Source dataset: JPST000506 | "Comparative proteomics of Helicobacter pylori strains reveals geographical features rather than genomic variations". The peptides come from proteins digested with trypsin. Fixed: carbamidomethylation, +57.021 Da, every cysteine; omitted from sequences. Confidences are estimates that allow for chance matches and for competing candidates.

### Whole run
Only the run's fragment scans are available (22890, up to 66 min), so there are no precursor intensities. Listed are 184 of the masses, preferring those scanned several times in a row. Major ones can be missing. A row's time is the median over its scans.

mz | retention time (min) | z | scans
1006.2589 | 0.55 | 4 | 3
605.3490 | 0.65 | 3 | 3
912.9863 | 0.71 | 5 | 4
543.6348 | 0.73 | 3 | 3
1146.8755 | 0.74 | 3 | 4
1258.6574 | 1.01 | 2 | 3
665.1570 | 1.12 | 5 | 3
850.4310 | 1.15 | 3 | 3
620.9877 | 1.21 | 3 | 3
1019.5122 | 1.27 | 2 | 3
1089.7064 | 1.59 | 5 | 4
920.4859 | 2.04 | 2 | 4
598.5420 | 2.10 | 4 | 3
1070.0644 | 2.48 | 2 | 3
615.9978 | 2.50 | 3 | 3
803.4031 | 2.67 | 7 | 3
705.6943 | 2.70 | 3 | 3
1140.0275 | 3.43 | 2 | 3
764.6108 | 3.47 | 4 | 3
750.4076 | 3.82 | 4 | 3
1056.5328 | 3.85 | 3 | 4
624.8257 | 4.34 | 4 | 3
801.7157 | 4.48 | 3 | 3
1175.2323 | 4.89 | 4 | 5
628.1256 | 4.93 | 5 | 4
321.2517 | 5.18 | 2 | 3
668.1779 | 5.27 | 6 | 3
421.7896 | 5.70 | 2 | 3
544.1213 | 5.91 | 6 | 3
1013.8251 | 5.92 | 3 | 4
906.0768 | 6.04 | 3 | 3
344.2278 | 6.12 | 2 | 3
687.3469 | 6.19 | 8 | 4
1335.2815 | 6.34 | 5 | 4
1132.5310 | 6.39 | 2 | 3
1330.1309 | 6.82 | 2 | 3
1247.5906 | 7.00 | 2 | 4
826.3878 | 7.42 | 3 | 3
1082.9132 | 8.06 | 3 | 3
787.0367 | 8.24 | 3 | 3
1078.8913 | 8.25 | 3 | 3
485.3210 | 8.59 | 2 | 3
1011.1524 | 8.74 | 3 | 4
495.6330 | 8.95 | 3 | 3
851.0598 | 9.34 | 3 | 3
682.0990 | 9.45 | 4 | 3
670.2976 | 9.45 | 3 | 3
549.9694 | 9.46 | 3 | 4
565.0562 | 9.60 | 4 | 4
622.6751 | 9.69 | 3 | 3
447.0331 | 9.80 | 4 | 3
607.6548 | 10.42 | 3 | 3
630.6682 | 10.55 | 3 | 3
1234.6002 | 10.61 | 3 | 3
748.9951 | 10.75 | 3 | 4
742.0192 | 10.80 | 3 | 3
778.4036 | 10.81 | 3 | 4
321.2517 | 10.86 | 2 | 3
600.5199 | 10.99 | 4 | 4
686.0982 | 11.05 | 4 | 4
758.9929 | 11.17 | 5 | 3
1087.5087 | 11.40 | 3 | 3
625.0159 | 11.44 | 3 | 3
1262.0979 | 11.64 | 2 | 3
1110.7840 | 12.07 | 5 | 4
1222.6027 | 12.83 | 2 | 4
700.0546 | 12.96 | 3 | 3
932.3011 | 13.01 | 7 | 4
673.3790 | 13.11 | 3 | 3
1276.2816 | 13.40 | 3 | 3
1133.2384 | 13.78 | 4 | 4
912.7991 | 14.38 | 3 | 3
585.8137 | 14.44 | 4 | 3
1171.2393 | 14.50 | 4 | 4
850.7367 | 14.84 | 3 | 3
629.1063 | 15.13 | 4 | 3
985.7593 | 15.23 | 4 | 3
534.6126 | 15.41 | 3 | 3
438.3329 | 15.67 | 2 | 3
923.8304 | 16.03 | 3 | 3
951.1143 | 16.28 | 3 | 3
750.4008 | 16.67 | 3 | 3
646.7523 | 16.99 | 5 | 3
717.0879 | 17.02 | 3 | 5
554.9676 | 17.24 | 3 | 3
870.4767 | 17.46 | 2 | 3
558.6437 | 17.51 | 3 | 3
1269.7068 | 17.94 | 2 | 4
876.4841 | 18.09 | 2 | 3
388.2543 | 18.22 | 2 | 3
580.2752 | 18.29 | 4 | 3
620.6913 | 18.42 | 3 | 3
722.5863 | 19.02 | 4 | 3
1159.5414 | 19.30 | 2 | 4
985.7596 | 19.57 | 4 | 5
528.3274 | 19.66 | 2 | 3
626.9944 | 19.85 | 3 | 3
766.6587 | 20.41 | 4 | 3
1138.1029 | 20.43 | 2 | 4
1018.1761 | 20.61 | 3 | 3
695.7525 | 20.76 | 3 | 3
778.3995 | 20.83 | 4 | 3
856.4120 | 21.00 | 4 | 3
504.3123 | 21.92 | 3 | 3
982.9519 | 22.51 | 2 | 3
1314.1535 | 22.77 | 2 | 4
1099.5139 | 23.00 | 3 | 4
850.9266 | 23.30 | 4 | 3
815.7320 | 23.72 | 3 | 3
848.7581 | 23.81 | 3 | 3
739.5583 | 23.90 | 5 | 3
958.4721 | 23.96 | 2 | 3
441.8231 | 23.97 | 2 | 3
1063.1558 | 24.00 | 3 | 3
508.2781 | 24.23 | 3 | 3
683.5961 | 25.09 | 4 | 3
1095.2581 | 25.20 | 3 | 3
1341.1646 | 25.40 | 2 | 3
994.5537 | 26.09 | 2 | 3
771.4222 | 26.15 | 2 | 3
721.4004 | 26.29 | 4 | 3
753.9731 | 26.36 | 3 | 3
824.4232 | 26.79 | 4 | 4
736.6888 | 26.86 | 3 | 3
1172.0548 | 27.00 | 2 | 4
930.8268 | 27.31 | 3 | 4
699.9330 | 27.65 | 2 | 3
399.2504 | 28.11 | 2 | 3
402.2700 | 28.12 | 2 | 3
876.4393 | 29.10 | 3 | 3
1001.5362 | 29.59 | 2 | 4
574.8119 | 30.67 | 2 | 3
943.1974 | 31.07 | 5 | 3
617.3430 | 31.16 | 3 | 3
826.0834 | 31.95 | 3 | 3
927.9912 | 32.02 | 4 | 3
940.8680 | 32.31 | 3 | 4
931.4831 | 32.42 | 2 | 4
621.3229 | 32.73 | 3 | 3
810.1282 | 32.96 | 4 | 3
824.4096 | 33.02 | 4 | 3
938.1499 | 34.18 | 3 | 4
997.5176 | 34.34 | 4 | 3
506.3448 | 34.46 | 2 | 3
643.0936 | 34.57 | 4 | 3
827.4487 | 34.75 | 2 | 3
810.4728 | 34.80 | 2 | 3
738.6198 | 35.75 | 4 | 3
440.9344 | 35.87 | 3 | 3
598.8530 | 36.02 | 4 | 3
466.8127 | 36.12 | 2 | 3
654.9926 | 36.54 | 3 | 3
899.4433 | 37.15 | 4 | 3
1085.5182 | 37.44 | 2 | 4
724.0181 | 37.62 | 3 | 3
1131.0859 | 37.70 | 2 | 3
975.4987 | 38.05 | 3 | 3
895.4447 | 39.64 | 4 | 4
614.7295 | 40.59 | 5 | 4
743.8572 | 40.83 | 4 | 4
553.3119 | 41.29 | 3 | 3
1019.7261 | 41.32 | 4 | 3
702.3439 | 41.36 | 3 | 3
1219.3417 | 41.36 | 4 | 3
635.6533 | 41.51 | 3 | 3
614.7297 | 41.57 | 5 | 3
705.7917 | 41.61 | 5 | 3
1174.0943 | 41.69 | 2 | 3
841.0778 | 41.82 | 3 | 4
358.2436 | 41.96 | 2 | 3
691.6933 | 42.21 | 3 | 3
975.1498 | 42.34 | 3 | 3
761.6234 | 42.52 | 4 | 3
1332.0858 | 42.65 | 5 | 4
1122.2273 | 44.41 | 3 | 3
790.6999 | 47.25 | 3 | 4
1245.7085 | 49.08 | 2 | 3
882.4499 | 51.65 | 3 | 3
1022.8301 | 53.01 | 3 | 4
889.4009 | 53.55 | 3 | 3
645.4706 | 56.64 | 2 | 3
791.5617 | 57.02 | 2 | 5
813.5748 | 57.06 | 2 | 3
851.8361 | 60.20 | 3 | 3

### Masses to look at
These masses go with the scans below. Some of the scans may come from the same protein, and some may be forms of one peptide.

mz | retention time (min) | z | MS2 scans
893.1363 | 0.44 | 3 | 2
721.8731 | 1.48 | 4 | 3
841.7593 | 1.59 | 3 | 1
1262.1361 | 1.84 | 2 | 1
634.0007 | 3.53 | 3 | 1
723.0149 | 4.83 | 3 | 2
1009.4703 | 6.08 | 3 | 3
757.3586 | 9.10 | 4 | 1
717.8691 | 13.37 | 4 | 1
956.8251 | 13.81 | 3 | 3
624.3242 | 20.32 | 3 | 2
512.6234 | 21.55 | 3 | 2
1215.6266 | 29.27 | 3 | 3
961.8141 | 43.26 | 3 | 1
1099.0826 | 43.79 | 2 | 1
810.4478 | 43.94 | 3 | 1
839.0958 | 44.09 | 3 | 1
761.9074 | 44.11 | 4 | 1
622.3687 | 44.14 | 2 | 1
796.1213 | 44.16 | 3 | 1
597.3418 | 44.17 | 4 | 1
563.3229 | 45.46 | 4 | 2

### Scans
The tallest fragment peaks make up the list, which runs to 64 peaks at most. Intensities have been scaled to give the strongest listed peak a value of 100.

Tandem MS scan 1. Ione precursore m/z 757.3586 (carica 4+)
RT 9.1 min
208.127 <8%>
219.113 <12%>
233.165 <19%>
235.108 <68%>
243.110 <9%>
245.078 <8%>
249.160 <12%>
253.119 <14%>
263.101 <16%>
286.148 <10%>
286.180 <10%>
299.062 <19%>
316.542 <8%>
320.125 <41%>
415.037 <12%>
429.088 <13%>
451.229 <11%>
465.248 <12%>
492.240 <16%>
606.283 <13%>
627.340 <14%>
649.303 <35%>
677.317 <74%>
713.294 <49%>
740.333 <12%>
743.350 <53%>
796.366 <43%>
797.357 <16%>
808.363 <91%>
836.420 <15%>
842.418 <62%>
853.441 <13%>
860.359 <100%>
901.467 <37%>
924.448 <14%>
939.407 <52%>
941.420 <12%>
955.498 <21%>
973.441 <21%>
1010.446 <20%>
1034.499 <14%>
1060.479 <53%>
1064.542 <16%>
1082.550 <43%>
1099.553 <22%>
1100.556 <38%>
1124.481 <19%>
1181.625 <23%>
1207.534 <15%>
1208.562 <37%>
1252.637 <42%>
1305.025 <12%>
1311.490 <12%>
First choice: SLYHNQVLSGFAGSTADAFSLFDM[Oxidation]FER
Confidence: highly likely, 90%
Interpreted peaks:
286.148: y2-H2O
451.229: y3
713.294: y5
743.350: b6
796.366: y6-CH4SO
842.418: b7
860.359: y6
955.498: b8
973.441: y7
1060.479: y8
1099.553: b10
1207.534: y9

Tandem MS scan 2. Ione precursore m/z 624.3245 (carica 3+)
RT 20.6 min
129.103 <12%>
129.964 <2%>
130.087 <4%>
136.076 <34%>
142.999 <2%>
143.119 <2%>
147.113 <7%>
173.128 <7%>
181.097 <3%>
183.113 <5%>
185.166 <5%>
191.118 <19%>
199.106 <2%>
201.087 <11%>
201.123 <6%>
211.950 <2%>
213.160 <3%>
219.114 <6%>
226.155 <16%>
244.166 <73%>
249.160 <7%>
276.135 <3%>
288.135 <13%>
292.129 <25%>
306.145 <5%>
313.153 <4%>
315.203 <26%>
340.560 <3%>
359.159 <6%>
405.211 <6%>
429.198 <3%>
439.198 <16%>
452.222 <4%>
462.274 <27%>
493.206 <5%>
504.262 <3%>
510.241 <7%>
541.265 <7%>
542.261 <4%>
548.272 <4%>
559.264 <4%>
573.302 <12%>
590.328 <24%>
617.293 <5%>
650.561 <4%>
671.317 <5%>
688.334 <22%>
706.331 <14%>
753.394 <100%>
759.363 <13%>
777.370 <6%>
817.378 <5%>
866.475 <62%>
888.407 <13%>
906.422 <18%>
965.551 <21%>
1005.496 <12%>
First choice: FASLESAAEVLYQFAPK
Confidence: almost certain, 99%
Interpreted peaks:
129.103: y1-H2O
130.087: y1-NH3
136.076: Y immonium
147.113: y1
173.128: int SL-CO
183.113: int SL-H2O
185.166: int VL-CO
191.118: a2
201.087: int AE
201.123: int SL
213.160: int VL
219.114: b2
226.155: y2-H2O
244.166: y2
276.135: int QF
288.135: b3-H2O
292.129: int YQ
306.145: b3
315.203: y3
359.159: int ESAA
405.211: int LYQ
439.198: int YQF
462.274: y4
548.272: b5
573.302: y5-NH3
590.328: y5
617.293: b6-H2O
688.334: b7-H2O
706.331: b7
753.394: y6
759.363: b8-H2O
777.370: b8
866.475: y7
888.407: b9-H2O
906.422: b9
965.551: y8
1005.496: b10

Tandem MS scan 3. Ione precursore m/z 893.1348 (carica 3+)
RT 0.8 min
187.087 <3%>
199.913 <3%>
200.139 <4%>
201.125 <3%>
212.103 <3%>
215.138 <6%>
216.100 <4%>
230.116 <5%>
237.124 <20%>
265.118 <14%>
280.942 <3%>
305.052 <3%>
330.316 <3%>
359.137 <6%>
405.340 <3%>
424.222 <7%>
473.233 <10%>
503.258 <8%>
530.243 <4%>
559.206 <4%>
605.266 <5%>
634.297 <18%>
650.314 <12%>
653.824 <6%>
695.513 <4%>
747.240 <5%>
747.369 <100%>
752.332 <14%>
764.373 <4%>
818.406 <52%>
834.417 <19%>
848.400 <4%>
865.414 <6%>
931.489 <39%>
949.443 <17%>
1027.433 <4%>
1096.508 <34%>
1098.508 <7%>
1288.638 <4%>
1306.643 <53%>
First choice: TYIGTLDLWQSAGLNIIAPPEGGYK
Confidence: highly likely, 90%
Interpreted peaks:
215.138: int TL
216.100: int QS
237.124: a2
265.118: b2
424.222: y4
650.314: y6
747.369: y7
764.373: b7
818.406: y8
931.489: y9

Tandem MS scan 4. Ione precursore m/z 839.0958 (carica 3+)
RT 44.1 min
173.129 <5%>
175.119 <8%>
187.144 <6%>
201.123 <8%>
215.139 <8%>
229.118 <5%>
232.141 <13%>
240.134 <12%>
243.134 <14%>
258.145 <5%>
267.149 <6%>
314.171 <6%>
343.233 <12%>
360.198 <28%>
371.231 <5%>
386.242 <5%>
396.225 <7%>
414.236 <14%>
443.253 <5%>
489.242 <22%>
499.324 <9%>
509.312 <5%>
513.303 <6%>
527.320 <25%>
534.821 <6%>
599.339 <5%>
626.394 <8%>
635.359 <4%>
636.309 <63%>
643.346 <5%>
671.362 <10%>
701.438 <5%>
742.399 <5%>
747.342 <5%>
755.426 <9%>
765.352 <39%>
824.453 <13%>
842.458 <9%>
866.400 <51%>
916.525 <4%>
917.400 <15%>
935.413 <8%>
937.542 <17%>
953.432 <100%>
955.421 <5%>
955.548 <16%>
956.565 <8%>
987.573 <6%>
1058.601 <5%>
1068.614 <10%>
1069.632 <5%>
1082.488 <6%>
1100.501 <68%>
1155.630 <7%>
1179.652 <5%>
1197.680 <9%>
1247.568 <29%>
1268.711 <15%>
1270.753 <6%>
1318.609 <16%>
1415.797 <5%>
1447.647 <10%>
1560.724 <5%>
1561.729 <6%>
First choice: ISGIGVVESILEAFFSTEFEQGR
Confidence: almost certain, 99%
Interpreted peaks:
173.129: a2
175.119: y1
201.123: b2
215.139: int LE-CO
229.118: int VE
232.141: y2
240.134: b3-H2O
243.134: int LE
258.145: b3
314.171: int LEA
343.233: a4
360.198: y3
371.231: b4
443.253: int ESIL
489.242: y4
499.324: a6
509.312: b6-H2O
527.320: b6
636.309: y5
747.342: y6-H2O
755.426: b8
765.352: y6
824.453: b9-H2O
842.458: b9
866.400: y7
935.413: y8-H2O
937.542: b10-H2O
953.432: y8
955.548: b10
1082.488: y9-H2O
1100.501: y9
1179.652: b12-H2O
1197.680: b12
1247.568: y10
1268.711: b13
1318.609: y11
1447.647: y12
1560.724: y13
1561.729: y13 iso1

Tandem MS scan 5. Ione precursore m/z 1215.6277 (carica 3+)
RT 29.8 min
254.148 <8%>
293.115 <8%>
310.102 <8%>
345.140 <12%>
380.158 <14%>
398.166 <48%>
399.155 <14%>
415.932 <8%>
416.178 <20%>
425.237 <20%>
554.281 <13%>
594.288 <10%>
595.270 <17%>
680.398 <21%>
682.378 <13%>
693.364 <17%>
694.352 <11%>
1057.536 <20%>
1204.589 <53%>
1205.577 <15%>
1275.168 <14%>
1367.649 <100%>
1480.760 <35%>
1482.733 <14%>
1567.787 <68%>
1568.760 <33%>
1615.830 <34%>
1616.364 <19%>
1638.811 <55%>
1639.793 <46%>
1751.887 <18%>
First choice: none found

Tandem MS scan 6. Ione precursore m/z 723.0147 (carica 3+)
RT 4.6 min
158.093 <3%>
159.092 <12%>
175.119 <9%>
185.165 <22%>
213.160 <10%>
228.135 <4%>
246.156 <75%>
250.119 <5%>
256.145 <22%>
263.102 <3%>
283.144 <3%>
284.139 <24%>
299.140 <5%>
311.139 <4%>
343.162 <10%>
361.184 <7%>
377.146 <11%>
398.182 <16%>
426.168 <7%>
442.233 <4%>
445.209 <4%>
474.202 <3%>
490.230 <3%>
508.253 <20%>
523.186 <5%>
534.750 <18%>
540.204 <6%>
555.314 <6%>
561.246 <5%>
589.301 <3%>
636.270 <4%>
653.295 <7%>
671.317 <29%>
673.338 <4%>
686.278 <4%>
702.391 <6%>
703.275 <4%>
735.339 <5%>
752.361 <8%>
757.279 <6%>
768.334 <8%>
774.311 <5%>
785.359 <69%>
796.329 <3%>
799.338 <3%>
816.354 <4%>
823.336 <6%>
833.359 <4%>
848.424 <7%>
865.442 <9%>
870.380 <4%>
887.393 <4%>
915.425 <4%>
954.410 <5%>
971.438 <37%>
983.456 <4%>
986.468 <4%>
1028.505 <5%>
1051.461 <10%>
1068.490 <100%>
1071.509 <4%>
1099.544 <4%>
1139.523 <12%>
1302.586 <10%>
First choice: LVINDFYYAPWNYFDAR
Confidence: almost certain, 99%
Interpreted peaks:
158.093: y1-NH3
159.092: W immonium
175.119: y1
185.165: a2
213.160: b2
228.135: int IN
246.156: y2
256.145: int PW-CO
263.102: int DF
283.144: int FY-CO
284.139: int PW
311.139: int FY
343.162: int IND
361.184: y3
377.146: int NDF
398.182: int PWN
426.168: int DFY
442.233: int VIND
474.202: int FYY
490.230: int INDF
508.253: y4
534.750: y8++
555.314: b5
561.246: int PWNY
671.317: y5
702.391: b6
768.334: y6-NH3
785.359: y6
823.336: int PWNYFD
848.424: b7-NH3
865.442: b7
954.410: y7-NH3
971.438: y7
1028.505: b8
1051.461: y8-NH3
1068.490: y8
1099.544: b9
1139.523: y9
1302.586: y10

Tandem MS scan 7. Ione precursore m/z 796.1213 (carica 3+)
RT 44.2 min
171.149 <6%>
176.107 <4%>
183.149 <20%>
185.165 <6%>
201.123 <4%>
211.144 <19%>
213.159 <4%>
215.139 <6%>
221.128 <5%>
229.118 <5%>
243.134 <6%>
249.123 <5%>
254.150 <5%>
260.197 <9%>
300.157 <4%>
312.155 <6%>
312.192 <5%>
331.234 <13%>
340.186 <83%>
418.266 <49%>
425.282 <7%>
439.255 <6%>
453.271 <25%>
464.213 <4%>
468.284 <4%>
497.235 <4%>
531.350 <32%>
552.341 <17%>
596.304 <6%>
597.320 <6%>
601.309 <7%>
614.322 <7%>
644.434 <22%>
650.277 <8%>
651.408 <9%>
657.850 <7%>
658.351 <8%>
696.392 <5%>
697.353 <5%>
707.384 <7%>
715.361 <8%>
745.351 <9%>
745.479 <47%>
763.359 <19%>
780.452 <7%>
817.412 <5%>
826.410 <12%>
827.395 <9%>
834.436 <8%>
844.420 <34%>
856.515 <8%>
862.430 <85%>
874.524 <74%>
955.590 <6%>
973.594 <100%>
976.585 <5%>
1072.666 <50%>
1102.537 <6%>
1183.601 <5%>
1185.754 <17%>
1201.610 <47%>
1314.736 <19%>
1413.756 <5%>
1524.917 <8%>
First choice: FTSQGELVPLEIVVETILSAIK
Confidence: almost certain, 99%
Interpreted peaks:
183.149: int PL-CO
185.165: int LV-CO
201.123: y4-NH3++
211.144: int PL
213.159: int LV
215.139: int TI
221.128: a2
229.118: int VE
243.134: int EL
249.123: b2
260.197: y2
300.157: int GEL
331.234: y3
340.186: int PLE
418.266: y4
439.255: int ELVP
453.271: int PLEI
464.213: b4
531.350: y5
552.341: int PLEIV
644.434: y6
650.277: b6
651.408: int PLEIVV
745.351: b7-H2O
745.479: y7
763.359: b7
834.436: a8
844.420: b8-H2O
856.515: y8-H2O
862.430: b8
874.524: y8
955.590: y9-H2O
973.594: y9
1072.666: y10
1183.601: b11-H2O
1185.754: y11
1201.610: b11
1413.756: b13
1524.917: y14

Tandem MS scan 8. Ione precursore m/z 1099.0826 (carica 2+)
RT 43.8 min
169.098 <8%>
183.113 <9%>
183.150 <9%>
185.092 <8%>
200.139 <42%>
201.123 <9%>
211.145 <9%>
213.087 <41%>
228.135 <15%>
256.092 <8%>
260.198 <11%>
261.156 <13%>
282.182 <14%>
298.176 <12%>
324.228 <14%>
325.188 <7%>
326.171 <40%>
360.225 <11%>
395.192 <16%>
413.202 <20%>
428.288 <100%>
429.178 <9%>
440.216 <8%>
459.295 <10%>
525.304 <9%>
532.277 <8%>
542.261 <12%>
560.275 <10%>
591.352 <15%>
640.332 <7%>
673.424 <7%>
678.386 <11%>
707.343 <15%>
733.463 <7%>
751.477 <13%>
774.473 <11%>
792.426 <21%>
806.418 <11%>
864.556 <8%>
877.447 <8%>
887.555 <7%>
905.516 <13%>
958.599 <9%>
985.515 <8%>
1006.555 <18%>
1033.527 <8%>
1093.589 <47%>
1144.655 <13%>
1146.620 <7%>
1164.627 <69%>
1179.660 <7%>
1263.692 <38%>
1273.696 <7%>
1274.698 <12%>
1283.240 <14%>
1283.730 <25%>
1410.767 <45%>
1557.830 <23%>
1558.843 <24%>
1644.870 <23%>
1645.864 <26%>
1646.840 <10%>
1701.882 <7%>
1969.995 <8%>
First choice: NLPDLSFFVASTLNSYPALK
Confidence: almost certain, 99%
Interpreted peaks:
169.098: int PA
183.113: int LS-H2O
183.150: int LP-CO
185.092: int PD-CO
200.139: a2
201.123: int LS
211.145: int LP
213.087: int PD
228.135: b2
260.198: y2
282.182: int PAL
325.188: b3
326.171: int LPD
413.202: int PDLS
428.288: y4
440.216: b4
560.275: int PDLSF
591.352: y5
640.332: b6
678.386: y6
707.343: int PDLSFF
792.426: y7
905.516: y8
985.515: y18++
1006.555: y9
1033.527: b9
1093.589: y10
1146.620: y11-H2O
1164.627: y11
1263.692: y12
1410.767: y13
1557.830: y14
1558.843: y14 iso1
1644.870: y15
1645.864: y15 iso1

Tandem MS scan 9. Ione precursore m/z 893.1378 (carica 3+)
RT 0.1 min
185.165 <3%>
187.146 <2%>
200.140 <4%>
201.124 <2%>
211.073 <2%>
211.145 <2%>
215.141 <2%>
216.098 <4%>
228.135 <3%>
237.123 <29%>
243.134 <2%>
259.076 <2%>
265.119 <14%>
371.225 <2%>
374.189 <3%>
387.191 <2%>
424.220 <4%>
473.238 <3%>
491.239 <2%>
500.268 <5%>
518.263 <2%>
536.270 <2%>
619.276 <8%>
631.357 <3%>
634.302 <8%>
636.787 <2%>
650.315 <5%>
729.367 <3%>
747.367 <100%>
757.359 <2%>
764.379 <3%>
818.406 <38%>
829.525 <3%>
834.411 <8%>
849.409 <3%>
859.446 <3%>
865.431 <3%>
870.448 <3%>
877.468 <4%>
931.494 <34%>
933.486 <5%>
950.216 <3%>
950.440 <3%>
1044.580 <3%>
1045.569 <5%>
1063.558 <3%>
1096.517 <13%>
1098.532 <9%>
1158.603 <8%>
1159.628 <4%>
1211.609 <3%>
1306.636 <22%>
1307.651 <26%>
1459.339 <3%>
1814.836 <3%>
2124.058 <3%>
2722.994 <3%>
Same precursor as scan 3. The peaks in common include scan 3's b2, b7, y4, y6, y7, y8 and y9.
First choice: TYIGTLDLWQSAGLNIIAPPEGGYK
Confidence: almost certain, 99%
Interpreted peaks:
187.146: int TL-CO
200.140: int LN-CO
215.141: int TL
216.098: int QS
228.135: int LN
237.123: a2
265.119: b2
374.189: y7++
387.191: int GTLD
424.220: y4
518.263: b5-H2O
536.270: b5
650.315: y6
729.367: y7-H2O
747.367: y7
764.379: b7
818.406: y8
877.468: b8
931.494: y9
1044.580: y10
1063.558: b9

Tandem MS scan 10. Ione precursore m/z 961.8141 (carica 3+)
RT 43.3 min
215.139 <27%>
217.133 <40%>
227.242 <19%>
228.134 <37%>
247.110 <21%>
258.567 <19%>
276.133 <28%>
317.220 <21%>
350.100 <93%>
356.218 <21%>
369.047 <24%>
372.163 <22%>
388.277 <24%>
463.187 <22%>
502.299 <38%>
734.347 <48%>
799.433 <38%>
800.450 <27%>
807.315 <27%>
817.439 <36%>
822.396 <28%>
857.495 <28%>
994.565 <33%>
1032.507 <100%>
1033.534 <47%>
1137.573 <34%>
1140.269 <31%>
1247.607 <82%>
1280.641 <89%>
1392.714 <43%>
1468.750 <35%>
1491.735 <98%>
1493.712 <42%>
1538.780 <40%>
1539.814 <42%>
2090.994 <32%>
First choice: LPSVSFSVISM[Oxidation]DLPFSQGQICGAEGIK
Confidence: about even, 60%
Alternative assignments: something else (about even, 40%)
Interpreted peaks:
317.220: y3
350.100: int SM[Oxidation]D
463.187: int ISM[Oxidation]D
734.347: y7
799.433: b8-H2O
817.439: b8
1032.507: y10
1247.607: y12
1392.714: b13
1491.735: y14

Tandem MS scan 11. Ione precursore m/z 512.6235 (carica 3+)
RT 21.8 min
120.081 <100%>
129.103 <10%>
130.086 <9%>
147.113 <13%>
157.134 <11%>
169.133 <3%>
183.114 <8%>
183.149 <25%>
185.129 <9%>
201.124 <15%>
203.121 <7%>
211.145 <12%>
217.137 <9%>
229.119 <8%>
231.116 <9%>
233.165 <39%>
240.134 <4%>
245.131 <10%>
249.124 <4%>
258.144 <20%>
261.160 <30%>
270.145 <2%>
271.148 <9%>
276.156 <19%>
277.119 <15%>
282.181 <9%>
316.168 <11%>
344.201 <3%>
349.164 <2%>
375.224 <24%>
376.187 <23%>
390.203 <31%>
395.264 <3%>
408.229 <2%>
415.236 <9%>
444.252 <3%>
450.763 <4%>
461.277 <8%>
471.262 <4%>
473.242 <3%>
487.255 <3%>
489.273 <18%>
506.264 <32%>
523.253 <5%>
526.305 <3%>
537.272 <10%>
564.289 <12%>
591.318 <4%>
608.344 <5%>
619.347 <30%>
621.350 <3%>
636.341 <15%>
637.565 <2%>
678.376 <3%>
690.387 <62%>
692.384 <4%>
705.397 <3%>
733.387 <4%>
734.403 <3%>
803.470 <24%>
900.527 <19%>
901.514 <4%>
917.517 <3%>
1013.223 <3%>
First choice: LFEVFPLALMVEK
Confidence: almost certain, 99%
Interpreted peaks:
120.081: F immonium
129.103: y1-H2O
130.086: y1-NH3
147.113: y1
157.134: int LA-CO
183.149: int PL-CO
185.129: int LA
201.124: int EV-CO
203.121: int MV-CO
211.145: int PL
217.137: int LM-CO
229.119: int EV
231.116: int MV
233.165: a2
245.131: int LM
249.124: int FE-CO
258.144: y2-H2O
261.160: b2
276.156: y2
277.119: int FE
282.181: int PLA
316.168: int ALM
344.201: int LMV
375.224: y3
376.187: int FEV
390.203: b3
395.264: int PLAL
415.236: int ALMV
450.763: y8++
461.277: a4
471.262: b4-H2O
473.242: int EVFP
489.273: b4
506.264: y4
523.253: int FEVF
526.305: int PLALM
608.344: a5
619.347: y5
636.341: b5
690.387: y6
705.397: a6
733.387: b6
803.470: y7
900.527: y8
917.517: b8

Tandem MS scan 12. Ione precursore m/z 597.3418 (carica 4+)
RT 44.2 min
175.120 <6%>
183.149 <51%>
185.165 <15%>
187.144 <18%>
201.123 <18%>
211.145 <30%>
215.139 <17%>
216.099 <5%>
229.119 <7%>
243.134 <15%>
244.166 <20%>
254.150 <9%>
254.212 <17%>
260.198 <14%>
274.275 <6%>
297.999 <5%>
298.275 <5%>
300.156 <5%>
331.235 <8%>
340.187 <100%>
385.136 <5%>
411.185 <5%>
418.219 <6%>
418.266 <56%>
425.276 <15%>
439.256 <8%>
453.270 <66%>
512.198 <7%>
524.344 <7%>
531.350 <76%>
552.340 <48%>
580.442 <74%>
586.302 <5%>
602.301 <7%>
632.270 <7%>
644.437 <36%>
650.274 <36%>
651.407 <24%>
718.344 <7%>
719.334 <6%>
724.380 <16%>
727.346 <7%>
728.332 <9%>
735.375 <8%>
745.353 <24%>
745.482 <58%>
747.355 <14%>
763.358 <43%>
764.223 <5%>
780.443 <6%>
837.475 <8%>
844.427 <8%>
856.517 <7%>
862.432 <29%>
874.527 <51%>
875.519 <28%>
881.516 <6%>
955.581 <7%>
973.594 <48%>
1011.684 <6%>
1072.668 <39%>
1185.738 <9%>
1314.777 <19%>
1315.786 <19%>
Same neutral mass as scan 7, at another charge and at about the same time. Shared peaks include scan 7's y4, y5, y6, y7, y8, y9, y10 and y11.
First choice: FTSQGELVPLEIVVETILSAIK
Confidence: almost certain, 99%
Interpreted peaks:
183.149: int PL-CO
187.144: int TI-CO
201.123: y4-NH3++
211.145: int PL
215.139: int TI
216.099: int SQ
229.119: int VE
243.134: int EL
260.198: y2
300.156: int GEL
331.235: y3
340.187: int PLE
418.266: y4
439.256: int ELVP
453.270: int PLEI
531.350: y5
552.340: int PLEIV
632.270: b6-H2O
644.437: y6
650.274: b6
651.407: int PLEIVV
745.353: b7-H2O
745.482: y7
763.358: b7
844.427: b8-H2O
856.517: y8-H2O
862.432: b8
874.527: y8
955.581: y9-H2O
973.594: y9
1072.668: y10
1185.738: y11
1314.777: y12
1315.786: y12 iso1

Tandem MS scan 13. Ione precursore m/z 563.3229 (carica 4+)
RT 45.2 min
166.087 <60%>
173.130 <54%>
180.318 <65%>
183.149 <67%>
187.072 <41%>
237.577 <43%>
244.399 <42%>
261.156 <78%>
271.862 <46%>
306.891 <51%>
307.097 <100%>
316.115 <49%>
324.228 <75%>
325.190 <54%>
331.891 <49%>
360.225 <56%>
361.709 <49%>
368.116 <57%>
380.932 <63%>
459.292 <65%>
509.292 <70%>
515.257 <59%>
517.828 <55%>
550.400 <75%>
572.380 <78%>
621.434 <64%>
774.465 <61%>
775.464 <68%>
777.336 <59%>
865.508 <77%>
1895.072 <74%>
First choice: unidentified

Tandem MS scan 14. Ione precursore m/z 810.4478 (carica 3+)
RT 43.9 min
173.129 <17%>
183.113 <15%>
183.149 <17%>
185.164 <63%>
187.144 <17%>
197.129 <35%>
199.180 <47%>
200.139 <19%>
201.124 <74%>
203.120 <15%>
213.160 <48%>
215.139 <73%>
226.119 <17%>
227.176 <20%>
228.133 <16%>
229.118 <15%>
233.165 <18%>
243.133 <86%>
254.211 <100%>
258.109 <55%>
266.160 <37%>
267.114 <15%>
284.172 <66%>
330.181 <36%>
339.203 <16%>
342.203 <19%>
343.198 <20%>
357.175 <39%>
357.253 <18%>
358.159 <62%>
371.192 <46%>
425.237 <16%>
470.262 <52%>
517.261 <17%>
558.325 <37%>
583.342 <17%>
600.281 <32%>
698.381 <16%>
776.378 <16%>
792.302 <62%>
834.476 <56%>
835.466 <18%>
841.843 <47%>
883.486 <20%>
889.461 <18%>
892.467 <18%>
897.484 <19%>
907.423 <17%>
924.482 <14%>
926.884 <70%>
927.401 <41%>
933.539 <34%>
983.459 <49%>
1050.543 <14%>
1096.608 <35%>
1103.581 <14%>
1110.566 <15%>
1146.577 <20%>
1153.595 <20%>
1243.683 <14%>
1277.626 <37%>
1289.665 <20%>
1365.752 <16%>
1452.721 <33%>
First choice: LSFLPQIDLSAFYVYLSNPIK picked at isotope +1
Confidence: highly likely, 90%
Interpreted peaks:
173.129: a2
183.113: b2-H2O
201.124: b2
330.181: b3-H2O
357.253: y3
558.325: b5
834.476: y7
897.484: b8-NH3
933.539: y8
1096.608: y9
1243.683: y10

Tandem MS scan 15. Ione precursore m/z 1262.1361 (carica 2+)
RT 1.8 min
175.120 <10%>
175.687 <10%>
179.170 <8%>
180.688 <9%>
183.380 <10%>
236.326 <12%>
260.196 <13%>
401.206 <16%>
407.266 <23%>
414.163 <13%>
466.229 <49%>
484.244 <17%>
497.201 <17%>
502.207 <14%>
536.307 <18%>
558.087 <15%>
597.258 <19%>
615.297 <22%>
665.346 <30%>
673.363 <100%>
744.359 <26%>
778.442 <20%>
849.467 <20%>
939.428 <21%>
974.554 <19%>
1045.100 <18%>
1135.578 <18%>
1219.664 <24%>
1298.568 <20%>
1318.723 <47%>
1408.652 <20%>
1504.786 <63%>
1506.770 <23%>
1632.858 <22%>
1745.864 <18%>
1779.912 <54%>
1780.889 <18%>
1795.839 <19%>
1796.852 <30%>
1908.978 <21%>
First choice: AELSSQQFQGEVQELAIEEFLK
Confidence: almost certain, 99%
Interpreted peaks:
260.196: y2
401.206: b4
407.266: y3
536.307: y4
665.346: y5
744.359: b7
778.442: y6
849.467: y7
1219.664: y10
1318.723: y11
1504.786: y13
1632.858: y14
1745.864: b16
1779.912: y15

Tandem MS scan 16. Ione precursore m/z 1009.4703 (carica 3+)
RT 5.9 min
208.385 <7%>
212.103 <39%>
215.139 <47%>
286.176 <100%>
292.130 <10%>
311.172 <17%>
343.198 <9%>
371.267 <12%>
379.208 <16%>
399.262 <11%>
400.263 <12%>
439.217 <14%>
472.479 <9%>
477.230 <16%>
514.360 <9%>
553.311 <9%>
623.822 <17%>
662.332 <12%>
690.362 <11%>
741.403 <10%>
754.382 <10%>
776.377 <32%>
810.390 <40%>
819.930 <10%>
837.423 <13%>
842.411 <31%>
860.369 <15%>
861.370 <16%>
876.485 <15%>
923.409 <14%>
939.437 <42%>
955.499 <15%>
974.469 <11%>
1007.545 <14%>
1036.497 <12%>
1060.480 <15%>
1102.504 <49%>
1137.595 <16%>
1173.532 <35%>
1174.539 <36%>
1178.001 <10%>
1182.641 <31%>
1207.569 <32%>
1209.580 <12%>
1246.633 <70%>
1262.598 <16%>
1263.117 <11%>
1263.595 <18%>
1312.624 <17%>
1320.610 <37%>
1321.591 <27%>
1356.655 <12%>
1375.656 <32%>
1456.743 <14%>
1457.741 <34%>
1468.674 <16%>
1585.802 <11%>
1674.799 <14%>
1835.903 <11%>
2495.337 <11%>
Same neutral mass as scan 1, at another charge, but 3 min earlier. The peaks in common include that scan's b7, b8, y6 and y8.
First choice: SLYHNQVLSGFAGSTADAFSLFDM[Oxidation]FER
Confidence: highly likely, 90%
Interpreted peaks:
623.822: b11++
842.411: b7
860.369: y6
861.370: y6 iso1
955.499: b8
1060.480: y8
1207.569: y9
1246.633: b11
1263.595: y23++
1356.655: b13-H2O

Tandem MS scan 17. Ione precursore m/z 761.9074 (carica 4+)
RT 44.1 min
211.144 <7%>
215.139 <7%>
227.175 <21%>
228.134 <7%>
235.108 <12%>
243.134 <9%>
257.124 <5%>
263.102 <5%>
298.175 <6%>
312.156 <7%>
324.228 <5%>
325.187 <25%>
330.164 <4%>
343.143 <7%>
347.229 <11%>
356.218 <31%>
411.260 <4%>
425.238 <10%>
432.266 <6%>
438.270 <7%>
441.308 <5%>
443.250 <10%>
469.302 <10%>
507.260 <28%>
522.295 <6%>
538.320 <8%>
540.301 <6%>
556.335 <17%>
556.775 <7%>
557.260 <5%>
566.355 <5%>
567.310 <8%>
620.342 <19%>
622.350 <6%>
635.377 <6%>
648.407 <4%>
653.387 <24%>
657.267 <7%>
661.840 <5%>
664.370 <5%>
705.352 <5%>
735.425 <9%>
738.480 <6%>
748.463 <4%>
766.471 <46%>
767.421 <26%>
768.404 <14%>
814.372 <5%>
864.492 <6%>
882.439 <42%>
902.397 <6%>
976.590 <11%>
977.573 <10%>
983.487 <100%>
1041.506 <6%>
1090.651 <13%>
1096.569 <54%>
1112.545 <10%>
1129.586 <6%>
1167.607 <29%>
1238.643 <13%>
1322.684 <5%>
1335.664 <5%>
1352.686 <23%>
First choice: LLEISPLPINIECSINAAITDFLCSLK
Confidence: almost certain, 99%
Interpreted peaks:
211.144: int PL
215.139: int IT
227.175: b2
228.134: int IN
235.108: int DF-CO
243.134: int LE
257.124: int NAA
263.102: int DF
298.175: int ISP
312.156: int EIS-H2O
324.228: int LPI
325.187: int PIN
330.164: int EIS
347.229: y3
356.218: b3
411.260: int ISPL
438.270: int LPIN
441.308: a4
443.250: int LEIS
469.302: b4
507.260: y4
538.320: b5-H2O
556.335: b5
567.310: int PINIE
620.342: y5
635.377: b6-H2O
648.407: int PLPINI
653.387: b6
738.480: a7
748.463: b7-H2O
766.471: b7
882.439: y7
983.487: y8
1090.651: b10
1096.569: y9
1167.607: y10
1238.643: y11
1335.664: y12-NH3
1352.686: y12

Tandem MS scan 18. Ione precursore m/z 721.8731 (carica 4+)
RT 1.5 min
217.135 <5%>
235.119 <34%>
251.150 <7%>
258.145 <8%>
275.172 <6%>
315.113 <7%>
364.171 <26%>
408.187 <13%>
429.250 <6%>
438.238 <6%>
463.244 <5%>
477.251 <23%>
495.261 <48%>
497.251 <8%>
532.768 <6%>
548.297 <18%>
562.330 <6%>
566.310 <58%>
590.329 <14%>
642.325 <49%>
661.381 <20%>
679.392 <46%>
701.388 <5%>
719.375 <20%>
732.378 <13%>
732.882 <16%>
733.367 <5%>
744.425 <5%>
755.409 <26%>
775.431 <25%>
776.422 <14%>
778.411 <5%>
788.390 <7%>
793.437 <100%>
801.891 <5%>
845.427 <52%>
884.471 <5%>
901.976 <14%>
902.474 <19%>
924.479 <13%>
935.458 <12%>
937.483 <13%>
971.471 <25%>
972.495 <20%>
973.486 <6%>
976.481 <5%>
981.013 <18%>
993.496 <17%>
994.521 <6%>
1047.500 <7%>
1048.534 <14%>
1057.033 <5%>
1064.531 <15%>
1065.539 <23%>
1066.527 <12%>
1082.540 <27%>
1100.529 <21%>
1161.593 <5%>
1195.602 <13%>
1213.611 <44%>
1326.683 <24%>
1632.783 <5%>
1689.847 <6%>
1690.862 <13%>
First choice: HPFIAINMSAIPEHLLESELFGYQK
Confidence: almost certain, 99%
Interpreted peaks:
235.119: b2
251.150: int HL
258.145: y2-NH3
275.172: y2
429.250: int PFIA
438.238: y3
495.261: y4
497.251: b9-H2O++
532.768: b10-H2O++
548.297: b5-H2O
566.310: b5
590.329: int PEHLL
642.325: y5
661.381: b6-H2O
679.392: b6
719.375: int PEHLLE
732.378: y12++
732.882: y12++ iso1
755.409: y6
775.431: b7-H2O
788.390: y13-NH3++
793.437: b7
845.427: y14++
884.471: b16-NH3++
901.976: y15++
902.474: y15++ iso1
924.479: b8
937.483: y16++
971.471: y8
972.495: y17-NH3++
981.013: y17++
993.496: b9-H2O
1057.033: b19-NH3++
1064.531: b10-H2O
1065.539: b19++
1082.540: b10
1100.529: y9
1195.602: b21++
1213.611: y10
1326.683: y11
1689.847: y14

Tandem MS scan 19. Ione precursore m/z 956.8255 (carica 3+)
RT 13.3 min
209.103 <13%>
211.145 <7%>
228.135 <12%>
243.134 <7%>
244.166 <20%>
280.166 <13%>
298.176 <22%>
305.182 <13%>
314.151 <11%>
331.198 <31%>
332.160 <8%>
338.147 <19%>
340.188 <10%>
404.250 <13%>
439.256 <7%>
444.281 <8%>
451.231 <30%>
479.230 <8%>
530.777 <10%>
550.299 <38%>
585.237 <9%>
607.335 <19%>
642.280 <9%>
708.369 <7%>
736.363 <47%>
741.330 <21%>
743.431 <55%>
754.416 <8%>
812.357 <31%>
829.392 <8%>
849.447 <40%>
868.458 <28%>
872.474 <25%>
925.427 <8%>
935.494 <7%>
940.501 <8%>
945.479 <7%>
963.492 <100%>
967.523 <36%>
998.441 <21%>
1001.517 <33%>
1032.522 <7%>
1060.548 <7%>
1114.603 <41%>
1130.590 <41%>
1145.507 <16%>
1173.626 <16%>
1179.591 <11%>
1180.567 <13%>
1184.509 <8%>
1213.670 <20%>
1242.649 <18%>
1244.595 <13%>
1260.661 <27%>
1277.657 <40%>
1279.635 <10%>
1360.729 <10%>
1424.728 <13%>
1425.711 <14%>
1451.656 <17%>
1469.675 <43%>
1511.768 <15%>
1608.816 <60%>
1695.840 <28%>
First choice: AHELVGEINPLSPSFFYVNFYLSPK
Confidence: about even, 50%
Alternative assignments: AHEIVGEINPLSPSFFYVNFYLSPK (about even, 50%)
Interpreted peaks (first sequence):
209.103: b2
211.145: int PL
228.135: int IN
243.134: int EL
244.166: y2
280.166: int PLS-H2O
298.176: int PLS
314.151: int PSF-H2O
331.198: y3
332.160: int PSF
338.147: b3
444.281: y4
451.231: b4
479.230: int PSFF
530.777: b10++
550.299: b5
708.369: a7
736.363: b7
754.416: y6
849.447: b8
868.458: y7
935.494: a9
945.479: b9-H2O
963.492: b9
967.523: y8
1001.517: y17-H2O++
1060.548: b10
1130.590: y9
1173.626: b11
1242.649: b12-H2O
1260.661: b12
1277.657: y10
1424.728: y11
1511.768: y12
1608.816: y13
1695.840: y14

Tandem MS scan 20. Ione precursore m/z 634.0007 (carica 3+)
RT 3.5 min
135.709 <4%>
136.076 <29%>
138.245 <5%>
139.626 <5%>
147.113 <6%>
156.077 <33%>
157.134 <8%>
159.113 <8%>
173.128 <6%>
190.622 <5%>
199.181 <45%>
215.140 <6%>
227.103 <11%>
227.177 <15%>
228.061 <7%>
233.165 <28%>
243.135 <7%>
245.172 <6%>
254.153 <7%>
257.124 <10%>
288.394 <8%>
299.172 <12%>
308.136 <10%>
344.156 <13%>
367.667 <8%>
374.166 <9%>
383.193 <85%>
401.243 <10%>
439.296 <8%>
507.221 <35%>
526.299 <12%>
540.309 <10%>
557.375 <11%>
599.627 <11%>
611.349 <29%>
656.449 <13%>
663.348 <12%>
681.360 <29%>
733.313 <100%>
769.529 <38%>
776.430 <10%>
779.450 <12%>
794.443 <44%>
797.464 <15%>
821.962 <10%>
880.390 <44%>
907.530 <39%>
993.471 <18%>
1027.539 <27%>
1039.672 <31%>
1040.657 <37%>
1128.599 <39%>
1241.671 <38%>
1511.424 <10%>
First choice: QGLPGLDLIIFPEYSTH
Confidence: almost certain, 99%
Interpreted peaks:
136.076: Y immonium
156.077: y1
257.124: y2
299.172: b3
344.156: y3
383.193: int PGLD
507.221: y4
663.348: b7-H2O
681.360: b7
733.313: y6
776.430: b8-H2O
794.443: b8
880.390: y7
907.530: b9
993.471: y8

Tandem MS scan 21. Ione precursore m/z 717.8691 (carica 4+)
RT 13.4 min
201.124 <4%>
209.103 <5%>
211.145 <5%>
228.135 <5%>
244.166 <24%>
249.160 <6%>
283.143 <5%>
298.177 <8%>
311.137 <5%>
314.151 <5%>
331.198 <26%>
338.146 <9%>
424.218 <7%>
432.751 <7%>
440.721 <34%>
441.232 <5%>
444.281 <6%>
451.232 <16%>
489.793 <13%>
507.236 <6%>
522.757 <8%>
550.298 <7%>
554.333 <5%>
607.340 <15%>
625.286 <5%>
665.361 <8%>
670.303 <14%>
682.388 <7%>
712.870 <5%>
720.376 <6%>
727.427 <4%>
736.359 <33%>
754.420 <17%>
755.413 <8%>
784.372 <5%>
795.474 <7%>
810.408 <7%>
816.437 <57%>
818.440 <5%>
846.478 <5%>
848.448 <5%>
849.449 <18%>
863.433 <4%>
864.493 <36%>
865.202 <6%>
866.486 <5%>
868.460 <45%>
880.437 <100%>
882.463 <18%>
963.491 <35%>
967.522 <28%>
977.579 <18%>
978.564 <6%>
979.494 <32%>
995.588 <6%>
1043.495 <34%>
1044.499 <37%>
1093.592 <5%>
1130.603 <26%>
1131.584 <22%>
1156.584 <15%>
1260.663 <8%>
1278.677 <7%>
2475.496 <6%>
First choice: AHELVGEINPLSPSFFYVNFYLSPK
Confidence: about even, 50%
Alternative assignments: AHEIVGEINPLSPSFFYVNFYLSPK (about even, 50%)
Interpreted peaks (first sequence):
209.103: b2
244.166: y2
298.177: int PLS
331.198: y3
338.146: b3
444.281: y4
451.232: b4
550.298: b5
607.340: y5
712.870: y11++
736.359: b7
754.420: y6
849.449: b8
868.460: y7
963.491: b9
967.522: y8
1130.603: y9
1131.584: b20++
1156.584: b11-NH3
1260.663: b12

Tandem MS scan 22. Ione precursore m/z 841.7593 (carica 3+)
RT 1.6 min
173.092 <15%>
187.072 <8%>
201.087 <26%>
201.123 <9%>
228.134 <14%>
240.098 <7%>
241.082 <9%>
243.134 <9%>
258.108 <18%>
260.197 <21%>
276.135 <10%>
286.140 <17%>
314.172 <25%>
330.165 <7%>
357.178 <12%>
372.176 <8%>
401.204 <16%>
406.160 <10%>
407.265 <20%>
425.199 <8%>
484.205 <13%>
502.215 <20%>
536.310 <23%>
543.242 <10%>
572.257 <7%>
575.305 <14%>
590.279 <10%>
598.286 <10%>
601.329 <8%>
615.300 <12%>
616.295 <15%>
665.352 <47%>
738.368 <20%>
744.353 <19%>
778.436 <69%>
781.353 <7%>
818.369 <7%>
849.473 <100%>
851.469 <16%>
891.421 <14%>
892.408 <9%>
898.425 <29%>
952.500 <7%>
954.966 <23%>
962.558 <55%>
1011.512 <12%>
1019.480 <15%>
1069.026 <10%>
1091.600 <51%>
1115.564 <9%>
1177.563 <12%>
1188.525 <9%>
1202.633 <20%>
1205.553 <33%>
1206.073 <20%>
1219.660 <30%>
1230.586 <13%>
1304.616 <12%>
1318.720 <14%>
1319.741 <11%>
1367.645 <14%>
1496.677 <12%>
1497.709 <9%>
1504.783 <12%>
The same neutral mass as scan 15, in a different charge state and at about the same time. The peaks in common include that scan's y3, y4, y5, y6, y7, y10, y11 and y13.
First choice: AELSSQQFQGEVQELAIEEFLK
Confidence: almost certain, 99%
Interpreted peaks:
173.092: a2
187.072: int GE
201.087: b2
201.123: int LS
228.134: int VQ
240.098: int QE-H2O
243.134: int EL
258.108: int QE
260.197: y2
276.135: int QF
314.172: b3
330.165: int ELS
357.178: int EVQ
372.176: int IEE
401.204: b4
406.160: int EEF
407.265: y3
536.310: y4
598.286: b6-H2O
601.329: y10-H2O++
616.295: b6
665.352: y5
744.353: b7
778.436: y6
849.473: y7
891.421: b8
962.558: y8
1019.480: b9
1091.600: y9
1188.525: b11-NH3
1202.633: y10-NH3
1205.553: b11
1219.660: y10
1304.616: b12
1318.720: y11
1504.783: y13
Likely interfering peptide: LGDTDLIAEVEHDYTIYGEELK (3+), giving b3 286.140, b5 502.215, y5 575.305, b6 615.300, y6 738.368, y8 952.500, y9 1115.564, y10 1230.586, y11 1367.645

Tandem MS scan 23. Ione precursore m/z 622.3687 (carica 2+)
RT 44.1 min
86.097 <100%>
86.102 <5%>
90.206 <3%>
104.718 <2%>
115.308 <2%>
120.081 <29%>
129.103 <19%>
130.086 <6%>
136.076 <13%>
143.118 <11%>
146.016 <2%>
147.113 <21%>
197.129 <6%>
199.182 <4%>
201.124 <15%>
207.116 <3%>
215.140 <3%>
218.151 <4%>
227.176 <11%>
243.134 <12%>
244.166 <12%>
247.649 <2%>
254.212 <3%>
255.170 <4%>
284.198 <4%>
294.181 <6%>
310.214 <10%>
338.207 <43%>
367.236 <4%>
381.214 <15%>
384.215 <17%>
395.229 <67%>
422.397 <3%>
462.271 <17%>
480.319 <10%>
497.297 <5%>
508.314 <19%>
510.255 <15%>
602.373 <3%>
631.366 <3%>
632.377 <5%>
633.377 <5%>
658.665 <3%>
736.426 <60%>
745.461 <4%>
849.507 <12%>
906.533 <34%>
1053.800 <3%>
First choice: [Gln->pyro-Glu]-QLLGLLLESFK
Confidence: almost certain, 99%
Interpreted peaks:
86.097: L/I immonium
120.081: F immonium
129.103: y1-H2O
130.086: y1-NH3
147.113: y1
197.129: a2
199.182: int LL-CO
207.116: b2-H2O
215.140: int LE-CO
227.176: int LL
243.134: int LE
284.198: int LLG
294.181: y2
310.214: a3
338.207: b3
367.236: a4
381.214: y3
395.229: b4
480.319: a5
508.314: b5
510.255: y4
736.426: y6
849.507: y7
906.533: y8

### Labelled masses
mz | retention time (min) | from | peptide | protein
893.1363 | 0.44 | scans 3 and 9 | TYIGTLDLWQSAGLNIIAPPEGGYK | vacA
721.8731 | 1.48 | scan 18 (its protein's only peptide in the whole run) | HPFIAINMSAIPEHLLESELFGYQK | Sigma-54-dependent Fis family transcriptional regulator (A0AAE7AQQ3) (rests on one peptide)
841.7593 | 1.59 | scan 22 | AELSSQQFQGEVQELAIEEFLK | DUF2130 domain-containing protein (A0A7K1P1I7)
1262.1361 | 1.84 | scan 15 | AELSSQQFQGEVQELAIEEFLK | DUF2130 domain-containing protein (A0A7K1P1I7)
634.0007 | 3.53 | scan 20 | QGLPGLDLIIFPEYSTH | amiE
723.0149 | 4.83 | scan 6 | LVINDFYYAPWNYFDAR | vacA
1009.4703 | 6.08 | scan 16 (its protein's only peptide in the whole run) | SLYHNQVLSGFAGSTADAFSLFDM[Oxidation]FER | hslV (rests on one peptide)
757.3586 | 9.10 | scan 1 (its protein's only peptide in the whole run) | SLYHNQVLSGFAGSTADAFSLFDM[Oxidation]FER | hslV (rests on one peptide)
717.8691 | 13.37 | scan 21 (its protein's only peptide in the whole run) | AHELVGEINPLSPSFFYVNFYLSPK (I or L uncertain) | psd (rests on one peptide)
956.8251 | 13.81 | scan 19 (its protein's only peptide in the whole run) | AHELVGEINPLSPSFFYVNFYLSPK (I or L uncertain) | psd (rests on one peptide)
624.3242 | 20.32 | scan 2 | FASLESAAEVLYQFAPK | vacA
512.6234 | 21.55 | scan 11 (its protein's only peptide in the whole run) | LFEVFPLALMVEK | fbp (rests on one peptide)
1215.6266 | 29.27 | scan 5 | not assigned | -
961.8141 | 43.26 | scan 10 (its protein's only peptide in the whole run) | LPSVSFSVISM[Oxidation]DLPFSQGQICGAEGIK (uncertain) | tpx, if the peptide is right (rests on one peptide)
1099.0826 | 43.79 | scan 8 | NLPDLSFFVASTLNSYPALK | Outer membrane efflux protein (A0AAD1G2Z6)
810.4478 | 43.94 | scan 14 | LSFLPQIDLSAFYVYLSNPIK picked at isotope +1 | Outer membrane efflux protein (A0AAD1G2Z6)
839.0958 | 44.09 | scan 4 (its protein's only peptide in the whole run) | ISGIGVVESILEAFFSTEFEQGR | Ribose 5-phosphate isomerase B (A0A4Y4X191) (rests on one peptide)
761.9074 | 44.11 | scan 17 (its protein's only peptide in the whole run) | LLEISPLPINIECSINAAITDFLCSLK | pdxJ (rests on one peptide)
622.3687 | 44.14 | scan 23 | [Gln->pyro-Glu]-QLLGLLLESFK | Arginase (A0A6F8E8G8)
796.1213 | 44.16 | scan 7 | FTSQGELVPLEIVVETILSAIK | adk
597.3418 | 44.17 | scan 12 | FTSQGELVPLEIVVETILSAIK | adk
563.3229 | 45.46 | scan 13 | not assigned | -

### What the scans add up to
- Scans 2, 3, 6 and 9: 3 peptides of Vacuolating cytotoxin autotransporter (vacA, Q60FM8). These scans cover residues 308-332, 608-624 and 1007-1023 of its 1296 residues.
- Scans 8 and 14: 2 peptides of Outer membrane efflux protein (HPATCC43504_00042, A0AAD1G2Z6). These scans cover residues 85-105 and 314-333 of its 512 residues.